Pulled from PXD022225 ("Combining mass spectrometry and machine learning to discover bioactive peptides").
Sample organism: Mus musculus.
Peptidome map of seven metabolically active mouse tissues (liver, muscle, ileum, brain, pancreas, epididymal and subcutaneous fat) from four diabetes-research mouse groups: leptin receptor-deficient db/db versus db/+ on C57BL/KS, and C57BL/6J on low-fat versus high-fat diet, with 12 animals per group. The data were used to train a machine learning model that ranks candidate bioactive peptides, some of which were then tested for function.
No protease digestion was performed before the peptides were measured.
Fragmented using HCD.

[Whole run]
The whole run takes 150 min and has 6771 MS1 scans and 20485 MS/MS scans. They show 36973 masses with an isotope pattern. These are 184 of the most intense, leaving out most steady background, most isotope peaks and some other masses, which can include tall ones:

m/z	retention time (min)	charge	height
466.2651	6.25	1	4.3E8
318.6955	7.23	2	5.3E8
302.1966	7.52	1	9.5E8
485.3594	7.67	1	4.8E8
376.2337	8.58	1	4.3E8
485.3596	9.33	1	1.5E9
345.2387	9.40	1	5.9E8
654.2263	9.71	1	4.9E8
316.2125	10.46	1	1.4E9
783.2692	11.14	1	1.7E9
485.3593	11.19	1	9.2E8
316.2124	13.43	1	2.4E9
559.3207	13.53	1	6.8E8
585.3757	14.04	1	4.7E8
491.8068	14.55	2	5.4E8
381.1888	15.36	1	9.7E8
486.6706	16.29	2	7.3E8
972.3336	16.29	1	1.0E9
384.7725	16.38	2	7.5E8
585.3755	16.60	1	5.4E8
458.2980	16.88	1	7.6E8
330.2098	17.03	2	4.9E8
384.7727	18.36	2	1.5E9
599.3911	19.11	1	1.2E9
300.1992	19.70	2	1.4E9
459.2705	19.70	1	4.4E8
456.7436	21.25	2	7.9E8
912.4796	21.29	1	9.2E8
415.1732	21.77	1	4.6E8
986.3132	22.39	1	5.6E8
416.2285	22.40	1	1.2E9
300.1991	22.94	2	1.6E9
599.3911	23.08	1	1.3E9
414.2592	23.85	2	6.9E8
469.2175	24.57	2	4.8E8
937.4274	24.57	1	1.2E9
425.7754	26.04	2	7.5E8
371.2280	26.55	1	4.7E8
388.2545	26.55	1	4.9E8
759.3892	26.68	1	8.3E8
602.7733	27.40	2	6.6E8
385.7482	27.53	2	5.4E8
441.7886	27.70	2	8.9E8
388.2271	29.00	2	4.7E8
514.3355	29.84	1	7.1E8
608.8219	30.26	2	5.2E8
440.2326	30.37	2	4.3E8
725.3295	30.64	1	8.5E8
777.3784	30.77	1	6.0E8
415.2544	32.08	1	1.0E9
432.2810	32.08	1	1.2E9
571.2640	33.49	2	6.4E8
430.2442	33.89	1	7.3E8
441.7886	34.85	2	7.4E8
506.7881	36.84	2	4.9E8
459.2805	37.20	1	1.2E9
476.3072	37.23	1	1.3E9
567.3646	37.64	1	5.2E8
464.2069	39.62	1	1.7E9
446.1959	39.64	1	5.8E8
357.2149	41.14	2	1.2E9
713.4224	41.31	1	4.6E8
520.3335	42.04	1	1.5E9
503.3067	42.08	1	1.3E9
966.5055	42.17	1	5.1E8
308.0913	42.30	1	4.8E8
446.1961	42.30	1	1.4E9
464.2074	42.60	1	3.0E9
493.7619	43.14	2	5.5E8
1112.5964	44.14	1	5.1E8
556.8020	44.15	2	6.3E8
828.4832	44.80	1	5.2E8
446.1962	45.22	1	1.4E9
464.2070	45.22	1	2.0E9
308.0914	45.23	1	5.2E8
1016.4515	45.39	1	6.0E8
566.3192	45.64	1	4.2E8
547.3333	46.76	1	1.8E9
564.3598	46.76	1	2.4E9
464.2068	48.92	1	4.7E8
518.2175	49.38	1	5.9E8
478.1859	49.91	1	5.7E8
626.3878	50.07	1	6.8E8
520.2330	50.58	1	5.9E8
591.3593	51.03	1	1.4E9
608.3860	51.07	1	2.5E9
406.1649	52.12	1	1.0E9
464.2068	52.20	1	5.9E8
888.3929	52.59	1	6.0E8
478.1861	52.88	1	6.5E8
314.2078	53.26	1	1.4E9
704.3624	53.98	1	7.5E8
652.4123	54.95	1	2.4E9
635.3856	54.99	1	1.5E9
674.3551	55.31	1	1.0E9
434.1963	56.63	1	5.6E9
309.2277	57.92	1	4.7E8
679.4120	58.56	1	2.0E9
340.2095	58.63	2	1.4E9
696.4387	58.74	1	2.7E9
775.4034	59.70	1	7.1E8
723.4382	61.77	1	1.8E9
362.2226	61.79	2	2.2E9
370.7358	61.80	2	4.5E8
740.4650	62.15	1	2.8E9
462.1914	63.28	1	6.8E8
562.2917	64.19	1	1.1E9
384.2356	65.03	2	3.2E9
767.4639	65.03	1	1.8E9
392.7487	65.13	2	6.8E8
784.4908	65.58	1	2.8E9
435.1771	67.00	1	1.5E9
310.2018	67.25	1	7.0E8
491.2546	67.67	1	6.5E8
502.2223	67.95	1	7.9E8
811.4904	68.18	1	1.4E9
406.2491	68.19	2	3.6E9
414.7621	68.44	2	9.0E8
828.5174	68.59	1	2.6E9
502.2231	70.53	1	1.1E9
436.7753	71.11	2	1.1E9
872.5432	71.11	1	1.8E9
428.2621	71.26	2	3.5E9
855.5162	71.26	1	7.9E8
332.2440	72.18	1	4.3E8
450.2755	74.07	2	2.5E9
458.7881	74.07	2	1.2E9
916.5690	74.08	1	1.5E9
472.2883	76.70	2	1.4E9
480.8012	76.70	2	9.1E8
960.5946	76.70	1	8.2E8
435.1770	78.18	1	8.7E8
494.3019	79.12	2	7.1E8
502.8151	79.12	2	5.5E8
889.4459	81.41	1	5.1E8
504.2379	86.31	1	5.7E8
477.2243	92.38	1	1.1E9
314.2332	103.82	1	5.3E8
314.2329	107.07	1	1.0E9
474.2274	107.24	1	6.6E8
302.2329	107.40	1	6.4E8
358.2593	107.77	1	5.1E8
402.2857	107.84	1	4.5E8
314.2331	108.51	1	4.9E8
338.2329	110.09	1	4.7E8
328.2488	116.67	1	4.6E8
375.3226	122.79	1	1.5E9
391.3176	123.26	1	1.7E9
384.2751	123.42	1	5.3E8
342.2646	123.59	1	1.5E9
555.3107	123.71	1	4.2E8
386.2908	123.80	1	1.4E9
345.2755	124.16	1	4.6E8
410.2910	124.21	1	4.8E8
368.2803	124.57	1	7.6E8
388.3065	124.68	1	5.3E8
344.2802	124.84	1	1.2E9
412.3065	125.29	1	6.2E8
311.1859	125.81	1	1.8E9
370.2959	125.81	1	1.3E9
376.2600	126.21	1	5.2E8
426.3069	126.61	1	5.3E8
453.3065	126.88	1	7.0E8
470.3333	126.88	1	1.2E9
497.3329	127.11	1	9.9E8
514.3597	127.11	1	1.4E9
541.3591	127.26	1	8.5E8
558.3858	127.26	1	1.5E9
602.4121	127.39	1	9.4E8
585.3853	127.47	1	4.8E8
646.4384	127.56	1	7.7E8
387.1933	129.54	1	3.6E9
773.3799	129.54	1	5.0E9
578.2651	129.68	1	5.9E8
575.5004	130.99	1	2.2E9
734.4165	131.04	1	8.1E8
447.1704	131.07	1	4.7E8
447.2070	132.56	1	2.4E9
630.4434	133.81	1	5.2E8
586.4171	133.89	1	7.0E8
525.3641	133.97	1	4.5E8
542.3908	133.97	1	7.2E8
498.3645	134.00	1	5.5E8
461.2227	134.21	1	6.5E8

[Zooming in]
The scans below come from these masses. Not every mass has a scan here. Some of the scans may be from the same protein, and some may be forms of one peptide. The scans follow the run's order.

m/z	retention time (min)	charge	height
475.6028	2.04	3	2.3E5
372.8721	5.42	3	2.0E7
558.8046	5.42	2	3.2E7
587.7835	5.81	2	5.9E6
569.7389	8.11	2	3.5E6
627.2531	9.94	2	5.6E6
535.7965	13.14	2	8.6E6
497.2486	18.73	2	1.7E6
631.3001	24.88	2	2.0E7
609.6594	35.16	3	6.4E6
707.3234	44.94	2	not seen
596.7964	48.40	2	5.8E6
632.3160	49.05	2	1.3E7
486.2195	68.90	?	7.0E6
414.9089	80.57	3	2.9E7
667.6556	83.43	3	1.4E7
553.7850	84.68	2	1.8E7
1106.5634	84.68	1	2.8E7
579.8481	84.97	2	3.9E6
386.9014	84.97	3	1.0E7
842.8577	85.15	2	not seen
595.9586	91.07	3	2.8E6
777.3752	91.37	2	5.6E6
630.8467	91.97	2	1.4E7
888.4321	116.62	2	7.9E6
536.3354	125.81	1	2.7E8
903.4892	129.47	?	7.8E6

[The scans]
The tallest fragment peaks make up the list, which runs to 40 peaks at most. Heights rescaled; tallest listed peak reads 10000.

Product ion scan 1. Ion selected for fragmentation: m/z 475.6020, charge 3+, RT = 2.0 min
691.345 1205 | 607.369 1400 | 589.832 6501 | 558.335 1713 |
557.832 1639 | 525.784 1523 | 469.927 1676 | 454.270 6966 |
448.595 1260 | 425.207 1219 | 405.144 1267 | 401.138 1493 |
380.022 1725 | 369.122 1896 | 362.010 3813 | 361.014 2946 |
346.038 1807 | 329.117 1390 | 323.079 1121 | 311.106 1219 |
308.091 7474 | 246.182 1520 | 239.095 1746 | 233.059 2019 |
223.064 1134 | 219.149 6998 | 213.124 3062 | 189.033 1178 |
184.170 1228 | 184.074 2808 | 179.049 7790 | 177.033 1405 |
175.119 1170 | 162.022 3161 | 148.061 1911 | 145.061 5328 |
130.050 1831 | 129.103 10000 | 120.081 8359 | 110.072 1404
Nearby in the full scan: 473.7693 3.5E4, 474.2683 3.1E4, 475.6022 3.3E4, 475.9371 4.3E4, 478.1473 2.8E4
Best hit: FVKKEKKM(ox)KNE (prob. 0.75); else FVKEDVRKFKE (prob. 0.10)
Different peptides fit this precursor.
Assignments (first sequence): F immonium 120.081 | a2+ 219.149 | p-CH4SO+++ 454.270 | y9++ 589.832 | y1+ 148.061 | y1-H2O+ 130.050 | y9-CH4SO++ isotope 558.335 | p-NH3+++ 469.927 | y9-CH4SO++ 557.832 | y8++ 525.784

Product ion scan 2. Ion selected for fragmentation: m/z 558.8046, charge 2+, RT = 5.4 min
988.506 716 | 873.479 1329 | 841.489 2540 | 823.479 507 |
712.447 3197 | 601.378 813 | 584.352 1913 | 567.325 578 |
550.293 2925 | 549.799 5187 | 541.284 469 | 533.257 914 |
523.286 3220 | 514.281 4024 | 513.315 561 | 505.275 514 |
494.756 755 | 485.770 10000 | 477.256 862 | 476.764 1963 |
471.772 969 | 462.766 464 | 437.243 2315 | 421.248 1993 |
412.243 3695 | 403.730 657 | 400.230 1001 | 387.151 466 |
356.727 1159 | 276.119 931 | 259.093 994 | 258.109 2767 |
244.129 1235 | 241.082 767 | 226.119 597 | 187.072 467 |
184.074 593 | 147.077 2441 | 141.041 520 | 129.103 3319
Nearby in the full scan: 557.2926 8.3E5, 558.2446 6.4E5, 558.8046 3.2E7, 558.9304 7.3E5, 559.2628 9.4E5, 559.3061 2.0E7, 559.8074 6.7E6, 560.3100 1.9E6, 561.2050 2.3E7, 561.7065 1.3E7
Best hit: KDRIAKEEGA (prob. 0.99)
Assignments: b8++ 485.770 | p-H2O++ 549.799 | b9++ 514.281 | b7-H2O++ 412.243 | b6+ 712.447 | p-NH3++ 550.293 | y3-H2O+ 258.109 | b7+ 841.489 | y2+ 147.077 | y8++ 437.243 | b7++ 421.248 | b8-H2O++ 476.764 | b5+ 584.352 | y8+ 873.479 | b2+ 244.129 | b6++ 356.727 | b3+ 400.230 | int. EE 259.093 | y3+ 276.119 | y5+ 533.257 | b8-NH3++ 477.256 | int. EE-H2O 241.082 | y9++ 494.756 | y9+ 988.506 | b2-H2O+ 226.119 | b5-NH3+ 567.325 | b4+ 513.315 | b9-H2O++ 505.275 | b7-H2O+ 823.479 | int. EG 187.072 | y4-H2O+ 387.151

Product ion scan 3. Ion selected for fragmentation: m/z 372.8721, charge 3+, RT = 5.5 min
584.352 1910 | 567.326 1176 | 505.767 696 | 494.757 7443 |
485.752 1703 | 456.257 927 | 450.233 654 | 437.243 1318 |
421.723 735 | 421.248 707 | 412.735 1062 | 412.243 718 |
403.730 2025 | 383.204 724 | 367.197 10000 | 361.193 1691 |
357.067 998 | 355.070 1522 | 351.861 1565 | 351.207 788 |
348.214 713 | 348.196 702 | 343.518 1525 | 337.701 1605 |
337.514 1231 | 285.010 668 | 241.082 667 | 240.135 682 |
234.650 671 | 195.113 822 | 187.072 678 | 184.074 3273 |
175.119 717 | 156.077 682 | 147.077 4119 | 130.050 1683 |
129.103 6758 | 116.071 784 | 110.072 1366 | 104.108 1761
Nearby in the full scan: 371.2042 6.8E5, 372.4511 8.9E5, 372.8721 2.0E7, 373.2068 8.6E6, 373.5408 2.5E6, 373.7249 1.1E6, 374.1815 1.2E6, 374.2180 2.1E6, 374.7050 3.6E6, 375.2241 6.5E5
The same neutral mass as scan 2, in a different charge state and at about the same time. Shared peaks include that scan's b5+, b7++, y2+, y8++ and y9++.
Best hit: KDRIAKEEGA (prob. 0.99)
Assignments: p-NH3+++ 367.197 | y9++ 494.757 | y2+ 147.077 | b5+ 584.352 | y9-H2O++ 485.752 | y8++ 437.243 | b5-NH3+ 567.326 | b7-NH3++ 412.735 | int. DRIA 456.257 | b3-NH3+ 383.204 | b7-H2O++ 412.243 | b6-NH3++ 348.214 | b7++ 421.248 | b9-NH3++ 505.767 | int. EG 187.072

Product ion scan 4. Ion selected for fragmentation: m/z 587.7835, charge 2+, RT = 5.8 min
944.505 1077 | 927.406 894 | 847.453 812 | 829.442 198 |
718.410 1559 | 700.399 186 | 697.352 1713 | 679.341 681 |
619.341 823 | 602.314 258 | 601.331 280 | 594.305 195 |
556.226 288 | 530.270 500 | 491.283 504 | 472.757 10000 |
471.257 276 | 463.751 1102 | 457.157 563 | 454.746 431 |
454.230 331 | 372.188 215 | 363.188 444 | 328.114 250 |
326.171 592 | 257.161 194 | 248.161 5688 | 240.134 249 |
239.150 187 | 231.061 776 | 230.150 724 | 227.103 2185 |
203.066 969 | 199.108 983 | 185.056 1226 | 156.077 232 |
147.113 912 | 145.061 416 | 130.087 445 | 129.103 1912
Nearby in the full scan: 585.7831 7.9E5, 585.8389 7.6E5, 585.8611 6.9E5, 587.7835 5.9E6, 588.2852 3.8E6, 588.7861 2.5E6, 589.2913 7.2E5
Best hit: DDPEVQKDTK (prob. 0.99)
Assignments: y8++ 472.757 | y2+ 248.161 | int. PE 227.103 | y1-H2O+ 129.103 | int. PEVQKD 697.352 | y6+ 718.410 | y8-H2O++ 463.751 | y8+ 944.505 | int. PE-CO 199.108 | a2+ 203.066 | y1+ 147.113 | b8+ 927.406 | y5+ 619.341 | y7+ 847.453 | b2+ 231.061 | y2-H2O+ 230.150 | int. PEV 326.171 | b4+ 457.157 | y4+ 491.283 | y9++ 530.270 | y1-NH3+ 130.087 | y3+ 363.188 | int. PEVQ 454.230 | b5+ 556.226 | y5-H2O+ 601.331 | int. VQKD 471.257 | y5-NH3+ 602.314 | b3+ 328.114 | int. QKD 372.188 | y7-H2O+ 829.442 | int. QK 257.161 | y6-H2O+ 700.399

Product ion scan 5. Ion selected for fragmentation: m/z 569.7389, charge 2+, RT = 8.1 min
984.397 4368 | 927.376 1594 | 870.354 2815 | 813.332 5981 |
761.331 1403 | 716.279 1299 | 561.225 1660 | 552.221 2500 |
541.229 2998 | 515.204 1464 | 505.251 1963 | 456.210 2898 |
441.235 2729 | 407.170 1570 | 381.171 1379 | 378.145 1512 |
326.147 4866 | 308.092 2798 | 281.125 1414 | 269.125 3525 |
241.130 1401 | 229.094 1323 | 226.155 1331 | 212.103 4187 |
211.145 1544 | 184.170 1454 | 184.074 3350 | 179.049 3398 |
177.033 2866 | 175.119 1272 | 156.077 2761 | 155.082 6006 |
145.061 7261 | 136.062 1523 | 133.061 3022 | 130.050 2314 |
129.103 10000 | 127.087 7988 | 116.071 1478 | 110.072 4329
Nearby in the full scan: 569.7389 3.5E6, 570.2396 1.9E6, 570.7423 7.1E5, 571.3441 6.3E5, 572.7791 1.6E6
Best hit: GPGGGPGGSHMGGN (prob. 0.99)
Assignments: a2+ 127.087 | int. GS 145.061 | b2+ 155.082 | y9+ 813.332 | b5+ 326.147 | y12+ 984.397 | H immonium 110.072 | b3+ 212.103 | b4+ 269.125 | y1+ 133.061 | y13++ 541.229 | y10+ 870.354 | p-NH3++ 561.225 | y11+ 927.376 | y9++ 407.170 | y4+ 378.145 | y5+ 515.204 | b10+ 761.331 | a4+ 241.130 | b10++ 381.171 | y3-H2O+ 229.094 | y8+ 716.279

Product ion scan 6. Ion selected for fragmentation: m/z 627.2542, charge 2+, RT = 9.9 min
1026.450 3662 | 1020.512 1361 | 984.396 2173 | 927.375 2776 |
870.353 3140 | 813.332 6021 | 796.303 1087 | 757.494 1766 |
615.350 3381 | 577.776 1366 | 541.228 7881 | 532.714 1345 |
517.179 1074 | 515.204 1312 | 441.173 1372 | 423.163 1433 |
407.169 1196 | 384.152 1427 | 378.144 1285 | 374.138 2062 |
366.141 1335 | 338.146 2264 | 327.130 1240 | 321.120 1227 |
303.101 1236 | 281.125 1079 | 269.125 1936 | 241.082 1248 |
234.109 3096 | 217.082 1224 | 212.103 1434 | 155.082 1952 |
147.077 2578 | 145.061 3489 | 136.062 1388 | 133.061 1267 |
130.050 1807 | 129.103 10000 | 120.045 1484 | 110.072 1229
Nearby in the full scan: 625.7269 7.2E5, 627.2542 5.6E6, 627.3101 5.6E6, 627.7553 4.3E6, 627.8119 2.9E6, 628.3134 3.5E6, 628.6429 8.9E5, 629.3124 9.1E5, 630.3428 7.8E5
Compared with scan 5, this peptide measures about 115.03 Da heavier. The peaks in common include that scan's y4+, y5+, y9+, y9++, y10+, y11+, y12+ and y13++. Moved by the same mass: scan 5's b3+ to 327.130 (b4+ here), b4+ to 384.152 (b5+ here), b5+ to 441.173 (b6+ here).
Best hit: DGPGGGPGGSHMGGN (prob. 0.99)
Assignments: y13++ 541.228 | y9+ 813.332 | a2+ 145.061 | y10+ 870.353 | y11+ 927.375 | y12+ 984.396 | int. GP 155.082 | int. GPGG 269.125 | int. GPG 212.103 | b6-H2O+ 423.163 | b5+ 384.152 | b6+ 441.173 | b13++ 532.714 | b5-H2O+ 366.141 | y5+ 515.204 | y4+ 378.144 | y1+ 133.061 | b4+ 327.130 | H immonium 110.072 | y9++ 407.169 | y9-NH3+ 796.303

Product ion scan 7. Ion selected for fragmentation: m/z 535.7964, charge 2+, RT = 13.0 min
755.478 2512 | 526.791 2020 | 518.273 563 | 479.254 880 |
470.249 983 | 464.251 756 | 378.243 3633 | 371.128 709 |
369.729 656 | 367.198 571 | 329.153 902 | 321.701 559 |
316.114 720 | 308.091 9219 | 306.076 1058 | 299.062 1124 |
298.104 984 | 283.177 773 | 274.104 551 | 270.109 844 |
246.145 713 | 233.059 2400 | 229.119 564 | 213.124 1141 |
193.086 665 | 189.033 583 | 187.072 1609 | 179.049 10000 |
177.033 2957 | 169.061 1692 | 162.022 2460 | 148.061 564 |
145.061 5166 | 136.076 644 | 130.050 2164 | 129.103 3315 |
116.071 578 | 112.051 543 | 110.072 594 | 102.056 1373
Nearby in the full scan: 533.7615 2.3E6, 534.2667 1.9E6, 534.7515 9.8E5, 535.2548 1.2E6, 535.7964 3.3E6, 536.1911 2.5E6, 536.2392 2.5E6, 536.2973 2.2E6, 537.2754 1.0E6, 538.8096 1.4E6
Best hit: EGEPGKKVNL (prob. 0.90)
Assignments: y7++ 378.243 | y7+ 755.478 | p-H2O++ 526.791 | b2-H2O+ 169.061 | b2+ 187.072 | a1+ 102.056 | b3-H2O+ 298.104 | b9++ 470.249 | int. PGK 283.177 | b3+ 316.114 | y2+ 246.145 | y7-NH3++ 369.729 | y2-NH3+ 229.119

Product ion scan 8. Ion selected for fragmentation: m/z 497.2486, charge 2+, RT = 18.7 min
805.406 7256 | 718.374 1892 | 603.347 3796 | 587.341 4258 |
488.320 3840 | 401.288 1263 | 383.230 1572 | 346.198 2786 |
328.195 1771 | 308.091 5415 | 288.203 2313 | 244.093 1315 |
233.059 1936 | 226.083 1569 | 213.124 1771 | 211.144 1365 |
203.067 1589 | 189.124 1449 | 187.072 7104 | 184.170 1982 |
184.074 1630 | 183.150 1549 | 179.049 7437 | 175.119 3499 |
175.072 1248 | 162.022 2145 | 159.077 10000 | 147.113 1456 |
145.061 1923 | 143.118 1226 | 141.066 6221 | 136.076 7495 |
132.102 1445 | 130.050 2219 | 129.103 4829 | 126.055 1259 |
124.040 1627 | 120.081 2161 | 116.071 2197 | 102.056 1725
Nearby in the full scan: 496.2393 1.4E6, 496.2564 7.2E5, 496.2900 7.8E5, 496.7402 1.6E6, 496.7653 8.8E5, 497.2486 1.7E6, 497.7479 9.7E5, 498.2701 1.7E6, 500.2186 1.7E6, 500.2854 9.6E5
Best hit: ENYPETLK (prob. 0.90)
Assignments: Y immonium 136.076 | y1-H2O+ 129.103 | y5+ 587.341 | a1+ 102.056 | b2-H2O+ 226.083 | y1+ 147.113 | b2+ 244.093

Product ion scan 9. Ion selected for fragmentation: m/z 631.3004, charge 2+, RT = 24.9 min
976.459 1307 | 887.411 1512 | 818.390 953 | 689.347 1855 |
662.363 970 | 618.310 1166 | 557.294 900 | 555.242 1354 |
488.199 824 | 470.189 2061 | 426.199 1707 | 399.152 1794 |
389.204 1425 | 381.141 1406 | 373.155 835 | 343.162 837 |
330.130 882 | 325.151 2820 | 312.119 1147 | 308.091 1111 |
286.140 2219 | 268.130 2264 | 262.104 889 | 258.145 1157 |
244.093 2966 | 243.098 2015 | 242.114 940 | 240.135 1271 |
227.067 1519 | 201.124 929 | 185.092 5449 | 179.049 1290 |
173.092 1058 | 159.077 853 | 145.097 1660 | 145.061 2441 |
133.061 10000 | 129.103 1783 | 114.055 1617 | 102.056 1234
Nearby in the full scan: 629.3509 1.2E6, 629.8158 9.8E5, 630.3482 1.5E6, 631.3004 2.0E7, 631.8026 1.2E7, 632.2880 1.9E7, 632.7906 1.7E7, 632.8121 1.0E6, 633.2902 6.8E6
Best hit: (ac)-AATGTEAKDLEN (prob. 0.99)
Assignments: y1+ 133.061 | b2+ 185.092 | y2-H2O+ 244.093 | b4-H2O+ 325.151 | b3-H2O+ 268.130 | b3+ 286.140 | y6+ 689.347 | b5-H2O+ 426.199 | int. AT-CO 145.097 | b1+ 114.055 | b9+ 887.411 | b6-H2O+ 555.242 | y9+ 976.459 | E immonium 102.056 | y5+ 618.310 | a3+ 258.145 | int. AT 173.092 | y7+ 818.390 | y2+ 262.104 | int. TG 159.077 | b4+ 343.162

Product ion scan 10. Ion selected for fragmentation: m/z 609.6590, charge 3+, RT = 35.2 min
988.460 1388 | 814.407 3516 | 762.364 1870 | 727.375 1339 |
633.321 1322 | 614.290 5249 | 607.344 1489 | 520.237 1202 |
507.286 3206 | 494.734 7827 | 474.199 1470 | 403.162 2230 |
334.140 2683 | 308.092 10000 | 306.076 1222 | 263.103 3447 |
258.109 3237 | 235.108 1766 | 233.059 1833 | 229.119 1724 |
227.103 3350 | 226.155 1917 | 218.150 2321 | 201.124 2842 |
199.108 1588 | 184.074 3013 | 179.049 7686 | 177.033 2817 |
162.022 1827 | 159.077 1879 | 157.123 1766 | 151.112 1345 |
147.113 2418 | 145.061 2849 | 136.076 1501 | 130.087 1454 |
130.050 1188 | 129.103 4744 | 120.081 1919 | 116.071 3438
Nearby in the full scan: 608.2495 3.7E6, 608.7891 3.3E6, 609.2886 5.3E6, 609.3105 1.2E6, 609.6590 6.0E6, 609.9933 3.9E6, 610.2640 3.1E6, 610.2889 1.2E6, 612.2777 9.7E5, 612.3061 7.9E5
Best hit: (ac)-SGRVGDLSPKQEEALAK (prob. 0.90)
Assignments: b6+ 614.290 | y1-H2O+ 129.103 | b8+ 814.407 | y9++ 507.286 | y2-NH3+ 201.124 | y1+ 147.113 | y2+ 218.150 | a2+ 159.077 | y11++ 607.344 | y1-NH3+ 130.087 | b7+ 727.375 | b1+ 130.050

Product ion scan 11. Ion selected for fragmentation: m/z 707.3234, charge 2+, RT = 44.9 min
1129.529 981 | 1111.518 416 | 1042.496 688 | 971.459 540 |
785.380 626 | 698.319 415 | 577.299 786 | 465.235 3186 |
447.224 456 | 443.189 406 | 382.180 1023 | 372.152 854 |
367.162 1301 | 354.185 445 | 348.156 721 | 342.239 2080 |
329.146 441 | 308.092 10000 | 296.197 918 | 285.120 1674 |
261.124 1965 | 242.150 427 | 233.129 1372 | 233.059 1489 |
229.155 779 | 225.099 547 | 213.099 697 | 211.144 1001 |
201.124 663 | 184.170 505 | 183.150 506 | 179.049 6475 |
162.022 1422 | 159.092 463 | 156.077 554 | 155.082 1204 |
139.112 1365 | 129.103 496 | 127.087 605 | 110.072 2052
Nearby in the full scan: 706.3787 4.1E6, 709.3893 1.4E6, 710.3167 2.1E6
Best hit: (ac)-ADRDATLWASHE (prob. 0.90)
Assignments: H immonium 110.072 | y2+ 285.120 | b10+ 1129.529 | y3+ 372.152 | b9+ 1042.496 | b7+ 785.380 | b8+ 971.459 | W immonium 159.092 | b10-H2O+ 1111.518 | p-H2O++ 698.319 | y4+ 443.189

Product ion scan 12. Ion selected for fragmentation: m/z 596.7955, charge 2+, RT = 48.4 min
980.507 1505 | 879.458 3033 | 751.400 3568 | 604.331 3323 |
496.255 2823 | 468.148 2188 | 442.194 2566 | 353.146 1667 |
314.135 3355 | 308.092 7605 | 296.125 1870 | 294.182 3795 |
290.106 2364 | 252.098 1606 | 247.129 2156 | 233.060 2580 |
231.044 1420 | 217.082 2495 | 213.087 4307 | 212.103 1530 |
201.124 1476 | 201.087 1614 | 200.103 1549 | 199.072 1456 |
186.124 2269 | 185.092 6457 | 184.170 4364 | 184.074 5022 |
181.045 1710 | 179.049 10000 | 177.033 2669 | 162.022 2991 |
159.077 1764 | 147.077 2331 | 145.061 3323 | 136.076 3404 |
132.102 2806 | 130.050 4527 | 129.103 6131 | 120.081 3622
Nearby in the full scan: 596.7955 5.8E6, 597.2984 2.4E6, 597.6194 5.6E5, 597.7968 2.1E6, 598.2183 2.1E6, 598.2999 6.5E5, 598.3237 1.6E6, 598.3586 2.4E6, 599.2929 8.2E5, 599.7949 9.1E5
Best hit: DPTGAFGKATDL (prob. 0.99)
Assignments: a2+ 185.092 | b2+ 213.087 | F immonium 120.081 | y7+ 751.400 | b3+ 314.135 | y6+ 604.331 | y9+ 879.458 | y1+ 132.102 | b5+ 442.194 | y2+ 247.129 | b3-H2O+ 296.125 | b4-H2O+ 353.146 | y10+ 980.507

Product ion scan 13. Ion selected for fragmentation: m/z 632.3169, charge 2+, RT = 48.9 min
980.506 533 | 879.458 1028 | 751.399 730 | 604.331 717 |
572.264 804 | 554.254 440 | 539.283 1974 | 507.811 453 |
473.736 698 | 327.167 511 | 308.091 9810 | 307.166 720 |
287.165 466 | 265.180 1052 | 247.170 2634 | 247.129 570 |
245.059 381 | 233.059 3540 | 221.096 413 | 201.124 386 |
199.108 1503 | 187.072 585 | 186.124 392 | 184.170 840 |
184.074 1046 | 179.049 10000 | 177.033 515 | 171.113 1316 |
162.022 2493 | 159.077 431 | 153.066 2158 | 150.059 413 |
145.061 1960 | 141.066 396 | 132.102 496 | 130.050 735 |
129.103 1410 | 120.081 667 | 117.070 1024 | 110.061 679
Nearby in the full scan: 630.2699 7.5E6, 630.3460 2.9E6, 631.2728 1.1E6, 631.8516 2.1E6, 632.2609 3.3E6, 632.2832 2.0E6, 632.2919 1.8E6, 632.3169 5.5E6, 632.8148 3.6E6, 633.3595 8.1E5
Relative to scan 12, this peptide measures about 71.04 Da heavier. Recurring here: that scan's y1+, y2+, y6+, y7+, y9+ and y10+.
Best hit: ADPTGAFGKATDL (prob. 0.90)
Assignments: y11++ 539.283 | y9+ 879.458 | y7+ 751.399 | y6+ 604.331 | F immonium 120.081 | b2+ 187.072 | y2+ 247.129 | y10+ 980.506 | y1+ 132.102 | a2+ 159.077

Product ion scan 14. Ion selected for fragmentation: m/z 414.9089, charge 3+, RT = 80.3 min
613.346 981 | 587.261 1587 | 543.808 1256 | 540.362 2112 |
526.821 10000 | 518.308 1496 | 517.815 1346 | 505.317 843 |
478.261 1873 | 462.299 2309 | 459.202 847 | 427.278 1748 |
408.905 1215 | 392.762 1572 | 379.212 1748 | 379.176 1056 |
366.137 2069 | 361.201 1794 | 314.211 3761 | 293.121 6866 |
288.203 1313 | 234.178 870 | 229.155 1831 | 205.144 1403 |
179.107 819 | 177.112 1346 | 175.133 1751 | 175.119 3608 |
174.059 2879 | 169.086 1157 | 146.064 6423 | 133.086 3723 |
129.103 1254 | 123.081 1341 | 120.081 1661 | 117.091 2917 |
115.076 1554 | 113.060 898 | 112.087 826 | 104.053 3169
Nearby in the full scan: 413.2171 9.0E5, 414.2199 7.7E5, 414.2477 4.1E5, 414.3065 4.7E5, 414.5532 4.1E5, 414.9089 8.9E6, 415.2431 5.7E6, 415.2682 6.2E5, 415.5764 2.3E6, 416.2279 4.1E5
Best hit: (ac)-MERQVLRLR (prob. 0.90)
Assignments: y8-NH3++ 526.821 | a1+ 146.064 | y7+++ 314.211 | y1+ 175.119 | M immonium 104.053 | b1+ 174.059 | y7-NH3++ 462.299 | y4-NH3+ 540.362 | b7++ 478.261 | y3-NH3+ 427.278 | b4+ 587.261 | y6++ 392.762 | y2+ 288.203 | p-H2O+++ 408.905 | b3+ 459.202 | R-NH3 immonium 112.087

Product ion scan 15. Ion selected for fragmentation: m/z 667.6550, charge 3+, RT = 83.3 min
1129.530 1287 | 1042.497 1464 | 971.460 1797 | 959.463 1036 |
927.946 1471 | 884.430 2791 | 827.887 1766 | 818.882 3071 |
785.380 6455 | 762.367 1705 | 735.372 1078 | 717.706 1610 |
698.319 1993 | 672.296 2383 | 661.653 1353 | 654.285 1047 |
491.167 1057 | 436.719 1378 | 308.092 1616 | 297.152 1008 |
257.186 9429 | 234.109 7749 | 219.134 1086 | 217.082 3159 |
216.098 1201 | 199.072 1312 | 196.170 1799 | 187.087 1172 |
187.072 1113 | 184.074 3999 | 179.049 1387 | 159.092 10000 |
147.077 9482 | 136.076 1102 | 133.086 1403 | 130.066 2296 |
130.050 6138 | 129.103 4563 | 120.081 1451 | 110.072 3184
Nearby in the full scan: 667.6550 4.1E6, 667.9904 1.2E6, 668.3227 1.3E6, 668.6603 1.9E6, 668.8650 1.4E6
Relative to scan 11, this peptide measures about 587.31 Da heavier. The peaks in common include scan 11's b7+, b8+, b9+ and b10+. Moved by the same mass: that scan's y3+ to 959.463 (y8+ here).
Best hit: (ac)-ADRDATLWASHEKMLSQ (prob. 0.99)
Assignments: W immonium 159.092 | y1+ 147.077 | y2+ 234.109 | b7+ 785.380 | y1-NH3+ 130.050 | H immonium 110.072 | y2-NH3+ 217.082 | b14-H2O++ 818.882 | b15++ 884.430 | b6+ 672.296 | b12++ 698.319 | b8+ 971.460 | b14++ 827.887 | b13++ 762.367 | b16++ 927.946 | b9+ 1042.497 | y7++ 436.719 | p-H2O+++ 661.653 | b10+ 1129.530 | y2-H2O+ 216.098 | int. DA 187.072 | y6+ 735.372 | b6-H2O+ 654.285 | y8+ 959.463

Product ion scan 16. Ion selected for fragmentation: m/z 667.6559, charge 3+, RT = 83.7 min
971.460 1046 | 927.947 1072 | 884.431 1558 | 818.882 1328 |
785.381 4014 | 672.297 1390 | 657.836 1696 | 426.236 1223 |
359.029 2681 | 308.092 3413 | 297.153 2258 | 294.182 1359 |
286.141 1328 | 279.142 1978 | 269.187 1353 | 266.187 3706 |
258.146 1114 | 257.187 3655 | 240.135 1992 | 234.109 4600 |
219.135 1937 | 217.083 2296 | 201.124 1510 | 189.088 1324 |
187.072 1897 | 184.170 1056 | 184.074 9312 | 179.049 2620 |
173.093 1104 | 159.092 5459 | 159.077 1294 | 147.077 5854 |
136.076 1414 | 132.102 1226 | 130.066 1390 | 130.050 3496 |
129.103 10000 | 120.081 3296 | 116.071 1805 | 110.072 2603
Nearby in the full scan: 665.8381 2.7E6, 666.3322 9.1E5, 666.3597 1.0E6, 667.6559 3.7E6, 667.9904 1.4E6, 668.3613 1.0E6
The same precursor as scan 15 and at about the same time. Recurring here: scan 15's b6+, b7+, b8+, b15++, b16++, y1+ and y2+.
Best hit: (ac)-ADRDATLWASHEKMLSQ (prob. 0.90)
Assignments: y1+ 147.077 | W immonium 159.092 | y2+ 234.109 | b7+ 785.381 | y1-NH3+ 130.050 | H immonium 110.072 | y2-NH3+ 217.083 | b15++ 884.431 | b6+ 672.297 | b14-H2O++ 818.882 | b16++ 927.947 | b8+ 971.460

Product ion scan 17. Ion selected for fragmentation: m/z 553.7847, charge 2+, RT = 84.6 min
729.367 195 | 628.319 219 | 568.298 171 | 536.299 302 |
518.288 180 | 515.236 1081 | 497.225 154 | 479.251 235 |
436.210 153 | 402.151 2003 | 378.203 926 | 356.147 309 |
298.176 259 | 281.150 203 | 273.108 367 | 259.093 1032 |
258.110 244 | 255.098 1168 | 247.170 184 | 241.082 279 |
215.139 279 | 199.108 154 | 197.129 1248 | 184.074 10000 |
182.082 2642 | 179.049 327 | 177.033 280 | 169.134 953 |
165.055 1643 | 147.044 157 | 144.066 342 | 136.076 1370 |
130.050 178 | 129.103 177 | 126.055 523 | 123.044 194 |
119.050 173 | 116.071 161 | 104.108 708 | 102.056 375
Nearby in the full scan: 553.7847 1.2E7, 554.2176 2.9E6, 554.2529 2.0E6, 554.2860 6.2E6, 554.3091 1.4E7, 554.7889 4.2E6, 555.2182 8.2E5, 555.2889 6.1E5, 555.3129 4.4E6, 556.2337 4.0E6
Best hit: (ac)-TEELITPVY (prob. 0.99)
Assignments: y1+ 182.082 | b3+ 402.151 | Y immonium 136.076 | b2-H2O+ 255.098 | b4+ 515.236 | y3+ 378.203 | E immonium 102.056 | b2+ 273.108 | b1+ 144.066 | int. TPV 298.176 | y4+ 479.251 | b5+ 628.319 | y2+ 281.150 | b6+ 729.367 | a1+ 116.071 | b4-H2O+ 497.225

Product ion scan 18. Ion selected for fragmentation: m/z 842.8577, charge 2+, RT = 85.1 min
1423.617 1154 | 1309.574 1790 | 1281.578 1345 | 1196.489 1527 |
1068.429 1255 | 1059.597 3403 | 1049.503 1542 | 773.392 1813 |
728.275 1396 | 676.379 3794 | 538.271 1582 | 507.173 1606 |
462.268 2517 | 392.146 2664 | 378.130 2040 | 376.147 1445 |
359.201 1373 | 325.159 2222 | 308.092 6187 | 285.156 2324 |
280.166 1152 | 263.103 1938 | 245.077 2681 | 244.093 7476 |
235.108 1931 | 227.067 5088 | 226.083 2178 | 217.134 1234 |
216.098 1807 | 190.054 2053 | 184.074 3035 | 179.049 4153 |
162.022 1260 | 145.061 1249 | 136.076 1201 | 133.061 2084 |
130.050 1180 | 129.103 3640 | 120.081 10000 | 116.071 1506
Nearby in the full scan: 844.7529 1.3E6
Best hit: (ac)-SDFDEFERQLNEN (prob. 0.99)
Assignments: F immonium 120.081 | y2-H2O+ 244.093 | b2-H2O+ 227.067 | b2+ 245.077 | b3+ 392.146 | y1+ 133.061 | int. DFD 378.130 | int. DF 263.103 | int. DF-CO 235.108 | y6+ 773.392 | b10+ 1309.574 | b4+ 507.173 | y8+ 1049.503 | b9+ 1196.489 | y3+ 376.147 | a10+ 1281.578 | b8+ 1068.429 | b1+ 130.050 | b11+ 1423.617

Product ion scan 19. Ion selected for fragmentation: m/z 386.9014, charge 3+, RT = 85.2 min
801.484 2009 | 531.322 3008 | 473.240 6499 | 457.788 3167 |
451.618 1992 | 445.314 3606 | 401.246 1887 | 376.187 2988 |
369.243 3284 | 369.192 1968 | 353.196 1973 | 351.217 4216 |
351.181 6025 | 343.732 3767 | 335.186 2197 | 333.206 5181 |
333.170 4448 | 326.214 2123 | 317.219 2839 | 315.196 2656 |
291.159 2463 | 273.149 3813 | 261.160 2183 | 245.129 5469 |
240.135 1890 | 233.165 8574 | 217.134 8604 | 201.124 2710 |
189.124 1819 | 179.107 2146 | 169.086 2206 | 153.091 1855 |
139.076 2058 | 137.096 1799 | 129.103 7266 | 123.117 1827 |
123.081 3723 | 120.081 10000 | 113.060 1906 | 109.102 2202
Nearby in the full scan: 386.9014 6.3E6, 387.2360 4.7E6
Best hit: PFLDIQKKLG (prob. 0.99)
Assignments: F immonium 120.081 | a2+ 217.134 | b4+ 473.240 | b2+ 245.129 | y6++ 343.732 | y4+ 445.314 | y8++ 457.788 | y9++ 531.322 | int. FLD 376.187 | y3+ 317.219 | y7+ 801.484 | y7++ 401.246 | y2+ 189.124

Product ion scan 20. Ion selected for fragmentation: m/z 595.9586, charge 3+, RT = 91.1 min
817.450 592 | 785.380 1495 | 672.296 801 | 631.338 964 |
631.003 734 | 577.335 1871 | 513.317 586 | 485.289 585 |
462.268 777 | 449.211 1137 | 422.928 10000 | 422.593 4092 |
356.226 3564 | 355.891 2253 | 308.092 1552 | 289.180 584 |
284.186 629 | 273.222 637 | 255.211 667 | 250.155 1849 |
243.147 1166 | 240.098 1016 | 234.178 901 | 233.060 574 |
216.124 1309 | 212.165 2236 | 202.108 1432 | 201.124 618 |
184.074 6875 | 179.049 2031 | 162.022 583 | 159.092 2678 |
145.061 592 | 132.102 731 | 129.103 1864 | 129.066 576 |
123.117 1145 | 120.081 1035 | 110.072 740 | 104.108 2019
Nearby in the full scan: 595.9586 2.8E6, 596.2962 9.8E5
Best hit: (ac)-ADRDATLWASHEKML (prob. 0.60)
Assignments: W immonium 159.092 | b7+ 785.380 | b6+ 672.296 | H immonium 110.072 | y1+ 132.102

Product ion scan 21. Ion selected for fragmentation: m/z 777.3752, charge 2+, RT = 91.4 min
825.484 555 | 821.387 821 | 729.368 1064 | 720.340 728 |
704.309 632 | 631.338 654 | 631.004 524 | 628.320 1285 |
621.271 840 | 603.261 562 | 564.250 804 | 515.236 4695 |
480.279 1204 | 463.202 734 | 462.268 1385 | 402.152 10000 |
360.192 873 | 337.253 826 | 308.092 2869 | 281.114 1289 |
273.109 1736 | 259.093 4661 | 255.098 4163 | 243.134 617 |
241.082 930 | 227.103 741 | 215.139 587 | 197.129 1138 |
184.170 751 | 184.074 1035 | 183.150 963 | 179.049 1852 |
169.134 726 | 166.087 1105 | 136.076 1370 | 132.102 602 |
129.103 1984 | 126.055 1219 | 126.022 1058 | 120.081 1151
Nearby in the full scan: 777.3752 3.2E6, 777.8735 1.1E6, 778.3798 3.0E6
Relative to scan 17, the neutral mass is about 447.18 Da heavier. Recurring here: that scan's b2+, b3+, b4+, b5+ and b6+.
Best hit: (ac)-TEELITPVYCTGVS (prob. 0.90)
Assignments: b3+ 402.152 | b4+ 515.236 | int. EE 259.093 | b2-H2O+ 255.098 | b2+ 273.109 | Y immonium 136.076 | b5+ 628.320 | int. PV 197.129 | b6+ 729.368 | int. EE-H2O 241.082 | int. PVY 360.192 | int. PVYCTG 621.271 | int. PVYCT 564.250 | int. PVYC 463.202 | int. PV-CO 169.134 | int. EL 243.134 | int. IT 215.139

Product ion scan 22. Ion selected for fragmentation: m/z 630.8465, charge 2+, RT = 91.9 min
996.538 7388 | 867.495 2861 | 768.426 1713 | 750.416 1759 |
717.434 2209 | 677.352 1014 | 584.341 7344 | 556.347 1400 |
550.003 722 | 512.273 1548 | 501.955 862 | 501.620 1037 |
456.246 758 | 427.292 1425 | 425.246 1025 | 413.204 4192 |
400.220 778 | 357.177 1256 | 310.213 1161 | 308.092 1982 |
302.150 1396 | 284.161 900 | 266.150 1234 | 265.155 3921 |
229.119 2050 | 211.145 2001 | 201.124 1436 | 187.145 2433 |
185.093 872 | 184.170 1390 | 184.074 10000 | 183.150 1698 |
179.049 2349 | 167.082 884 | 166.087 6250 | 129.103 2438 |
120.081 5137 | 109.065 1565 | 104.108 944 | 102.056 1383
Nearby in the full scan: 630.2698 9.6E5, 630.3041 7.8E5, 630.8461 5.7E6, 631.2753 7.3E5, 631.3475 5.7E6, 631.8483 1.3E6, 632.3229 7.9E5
Best hit: KVGDAIPSVEVF (prob. 0.99)
Assignments: b10+ 996.538 | b6+ 584.341 | y1+ 166.087 | F immonium 120.081 | int. PSVE 413.204 | y2+ 265.155 | b9+ 867.495 | int. VE 229.119 | b2-NH3+ 211.145 | b8-H2O+ 750.416 | b8+ 768.426 | int. PSVEV 512.273 | int. VE-CO 201.124 | a6+ 556.347 | E immonium 102.056 | int. GDAI 357.177 | b9-H2O++ 425.246 | y6+ 677.352 | b6-NH3++ 284.161 | int. PS-H2O 167.082 | int. PS 185.093 | b4+ 400.220

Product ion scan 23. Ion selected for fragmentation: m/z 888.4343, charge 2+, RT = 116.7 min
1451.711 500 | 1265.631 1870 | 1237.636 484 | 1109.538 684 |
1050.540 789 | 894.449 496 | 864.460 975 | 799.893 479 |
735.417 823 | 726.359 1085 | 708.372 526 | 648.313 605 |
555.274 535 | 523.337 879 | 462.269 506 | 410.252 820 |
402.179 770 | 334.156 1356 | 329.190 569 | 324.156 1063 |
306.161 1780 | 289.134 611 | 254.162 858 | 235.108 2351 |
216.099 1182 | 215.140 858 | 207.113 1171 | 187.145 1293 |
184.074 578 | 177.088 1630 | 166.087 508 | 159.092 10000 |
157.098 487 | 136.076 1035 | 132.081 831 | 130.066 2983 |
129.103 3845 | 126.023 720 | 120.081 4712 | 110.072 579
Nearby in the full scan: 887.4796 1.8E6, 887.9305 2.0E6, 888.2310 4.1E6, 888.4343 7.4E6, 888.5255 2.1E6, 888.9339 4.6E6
Best hit: no confident match

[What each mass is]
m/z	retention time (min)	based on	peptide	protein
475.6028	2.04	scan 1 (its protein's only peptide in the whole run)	FVKKEKKM(ox)KNE (uncertain)	Ugt2b36, if the peptide is right (rests on one peptide)
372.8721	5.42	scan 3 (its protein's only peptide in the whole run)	KDRIAKEEGA	Rpl3 (rests on one peptide)
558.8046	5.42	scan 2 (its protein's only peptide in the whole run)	KDRIAKEEGA	Rpl3 (rests on one peptide)
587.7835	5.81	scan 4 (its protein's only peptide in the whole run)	DDPEVQKDTK	Hspa9 (rests on one peptide)
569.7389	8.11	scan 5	GPGGGPGGSHMGGN	Fus
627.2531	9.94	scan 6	DGPGGGPGGSHMGGN	Fus
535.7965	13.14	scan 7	EGEPGKKVNL	Prdx5
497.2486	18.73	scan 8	ENYPETLK	Sec14l2
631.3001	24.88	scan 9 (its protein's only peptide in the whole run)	(ac)-AATGTEAKDLEN	Upp1 (rests on one peptide)
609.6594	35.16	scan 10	(ac)-SGRVGDLSPKQEEALAK	Sec14l2
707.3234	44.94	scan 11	(ac)-ADRDATLWASHE	Shmt1
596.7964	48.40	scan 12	DPTGAFGKATDL	Prdx5
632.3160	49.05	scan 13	ADPTGAFGKATDL	Prdx5
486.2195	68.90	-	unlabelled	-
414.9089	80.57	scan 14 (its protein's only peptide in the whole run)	(ac)-MERQVLRLR	Aldh3a2 (rests on one peptide)
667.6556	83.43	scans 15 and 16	(ac)-ADRDATLWASHEKMLSQ	Shmt1
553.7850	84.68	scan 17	(ac)-TEELITPVY	Capn1
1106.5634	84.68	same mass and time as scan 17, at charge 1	(ac)-TEELITPVY	Capn1
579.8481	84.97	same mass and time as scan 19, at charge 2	PFLDIQKKLG	Ndufs5
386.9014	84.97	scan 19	PFLDIQKKLG	Ndufs5
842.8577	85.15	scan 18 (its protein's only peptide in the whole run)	(ac)-SDFDEFERQLNEN	U2af2 (rests on one peptide)
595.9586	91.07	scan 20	(ac)-ADRDATLWASHEKML (uncertain)	Shmt1, if the peptide is right
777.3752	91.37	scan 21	(ac)-TEELITPVYCTGVS	Capn1
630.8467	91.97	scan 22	KVGDAIPSVEVF	Prdx5
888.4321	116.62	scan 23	unlabelled	-
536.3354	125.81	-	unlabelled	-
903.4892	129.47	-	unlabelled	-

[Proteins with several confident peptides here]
- Scans 5 and 6: 2 peptides of RNA-binding protein FUS (Fus, P56959). These scans cover residues 446-460 of its 518 residues.
- Scans 7, 12, 13 and 22: 4 peptides of Peroxiredoxin-5, mitochondrial (Prdx5, P99029). These scans cover residues 53-74 and 147-159 of its 210 residues.
- Scans 8 and 10: 2 peptides of SEC14-like protein 2 (Sec14l2, Q99J08). These scans cover residues 2-18 and 180-187 of its 403 residues.
- Scans 11, 15 and 16: 2 peptides of Serine hydroxymethyltransferase, cytosolic (Shmt1, P50431). These scans cover residues 2-18 of its 478 residues. Scan 20 may belong here too.
- Scans 17 and 21: 2 peptides of Calpain-1 catalytic subunit (Capn1, O35350). These scans cover residues 2-15 of its 713 residues.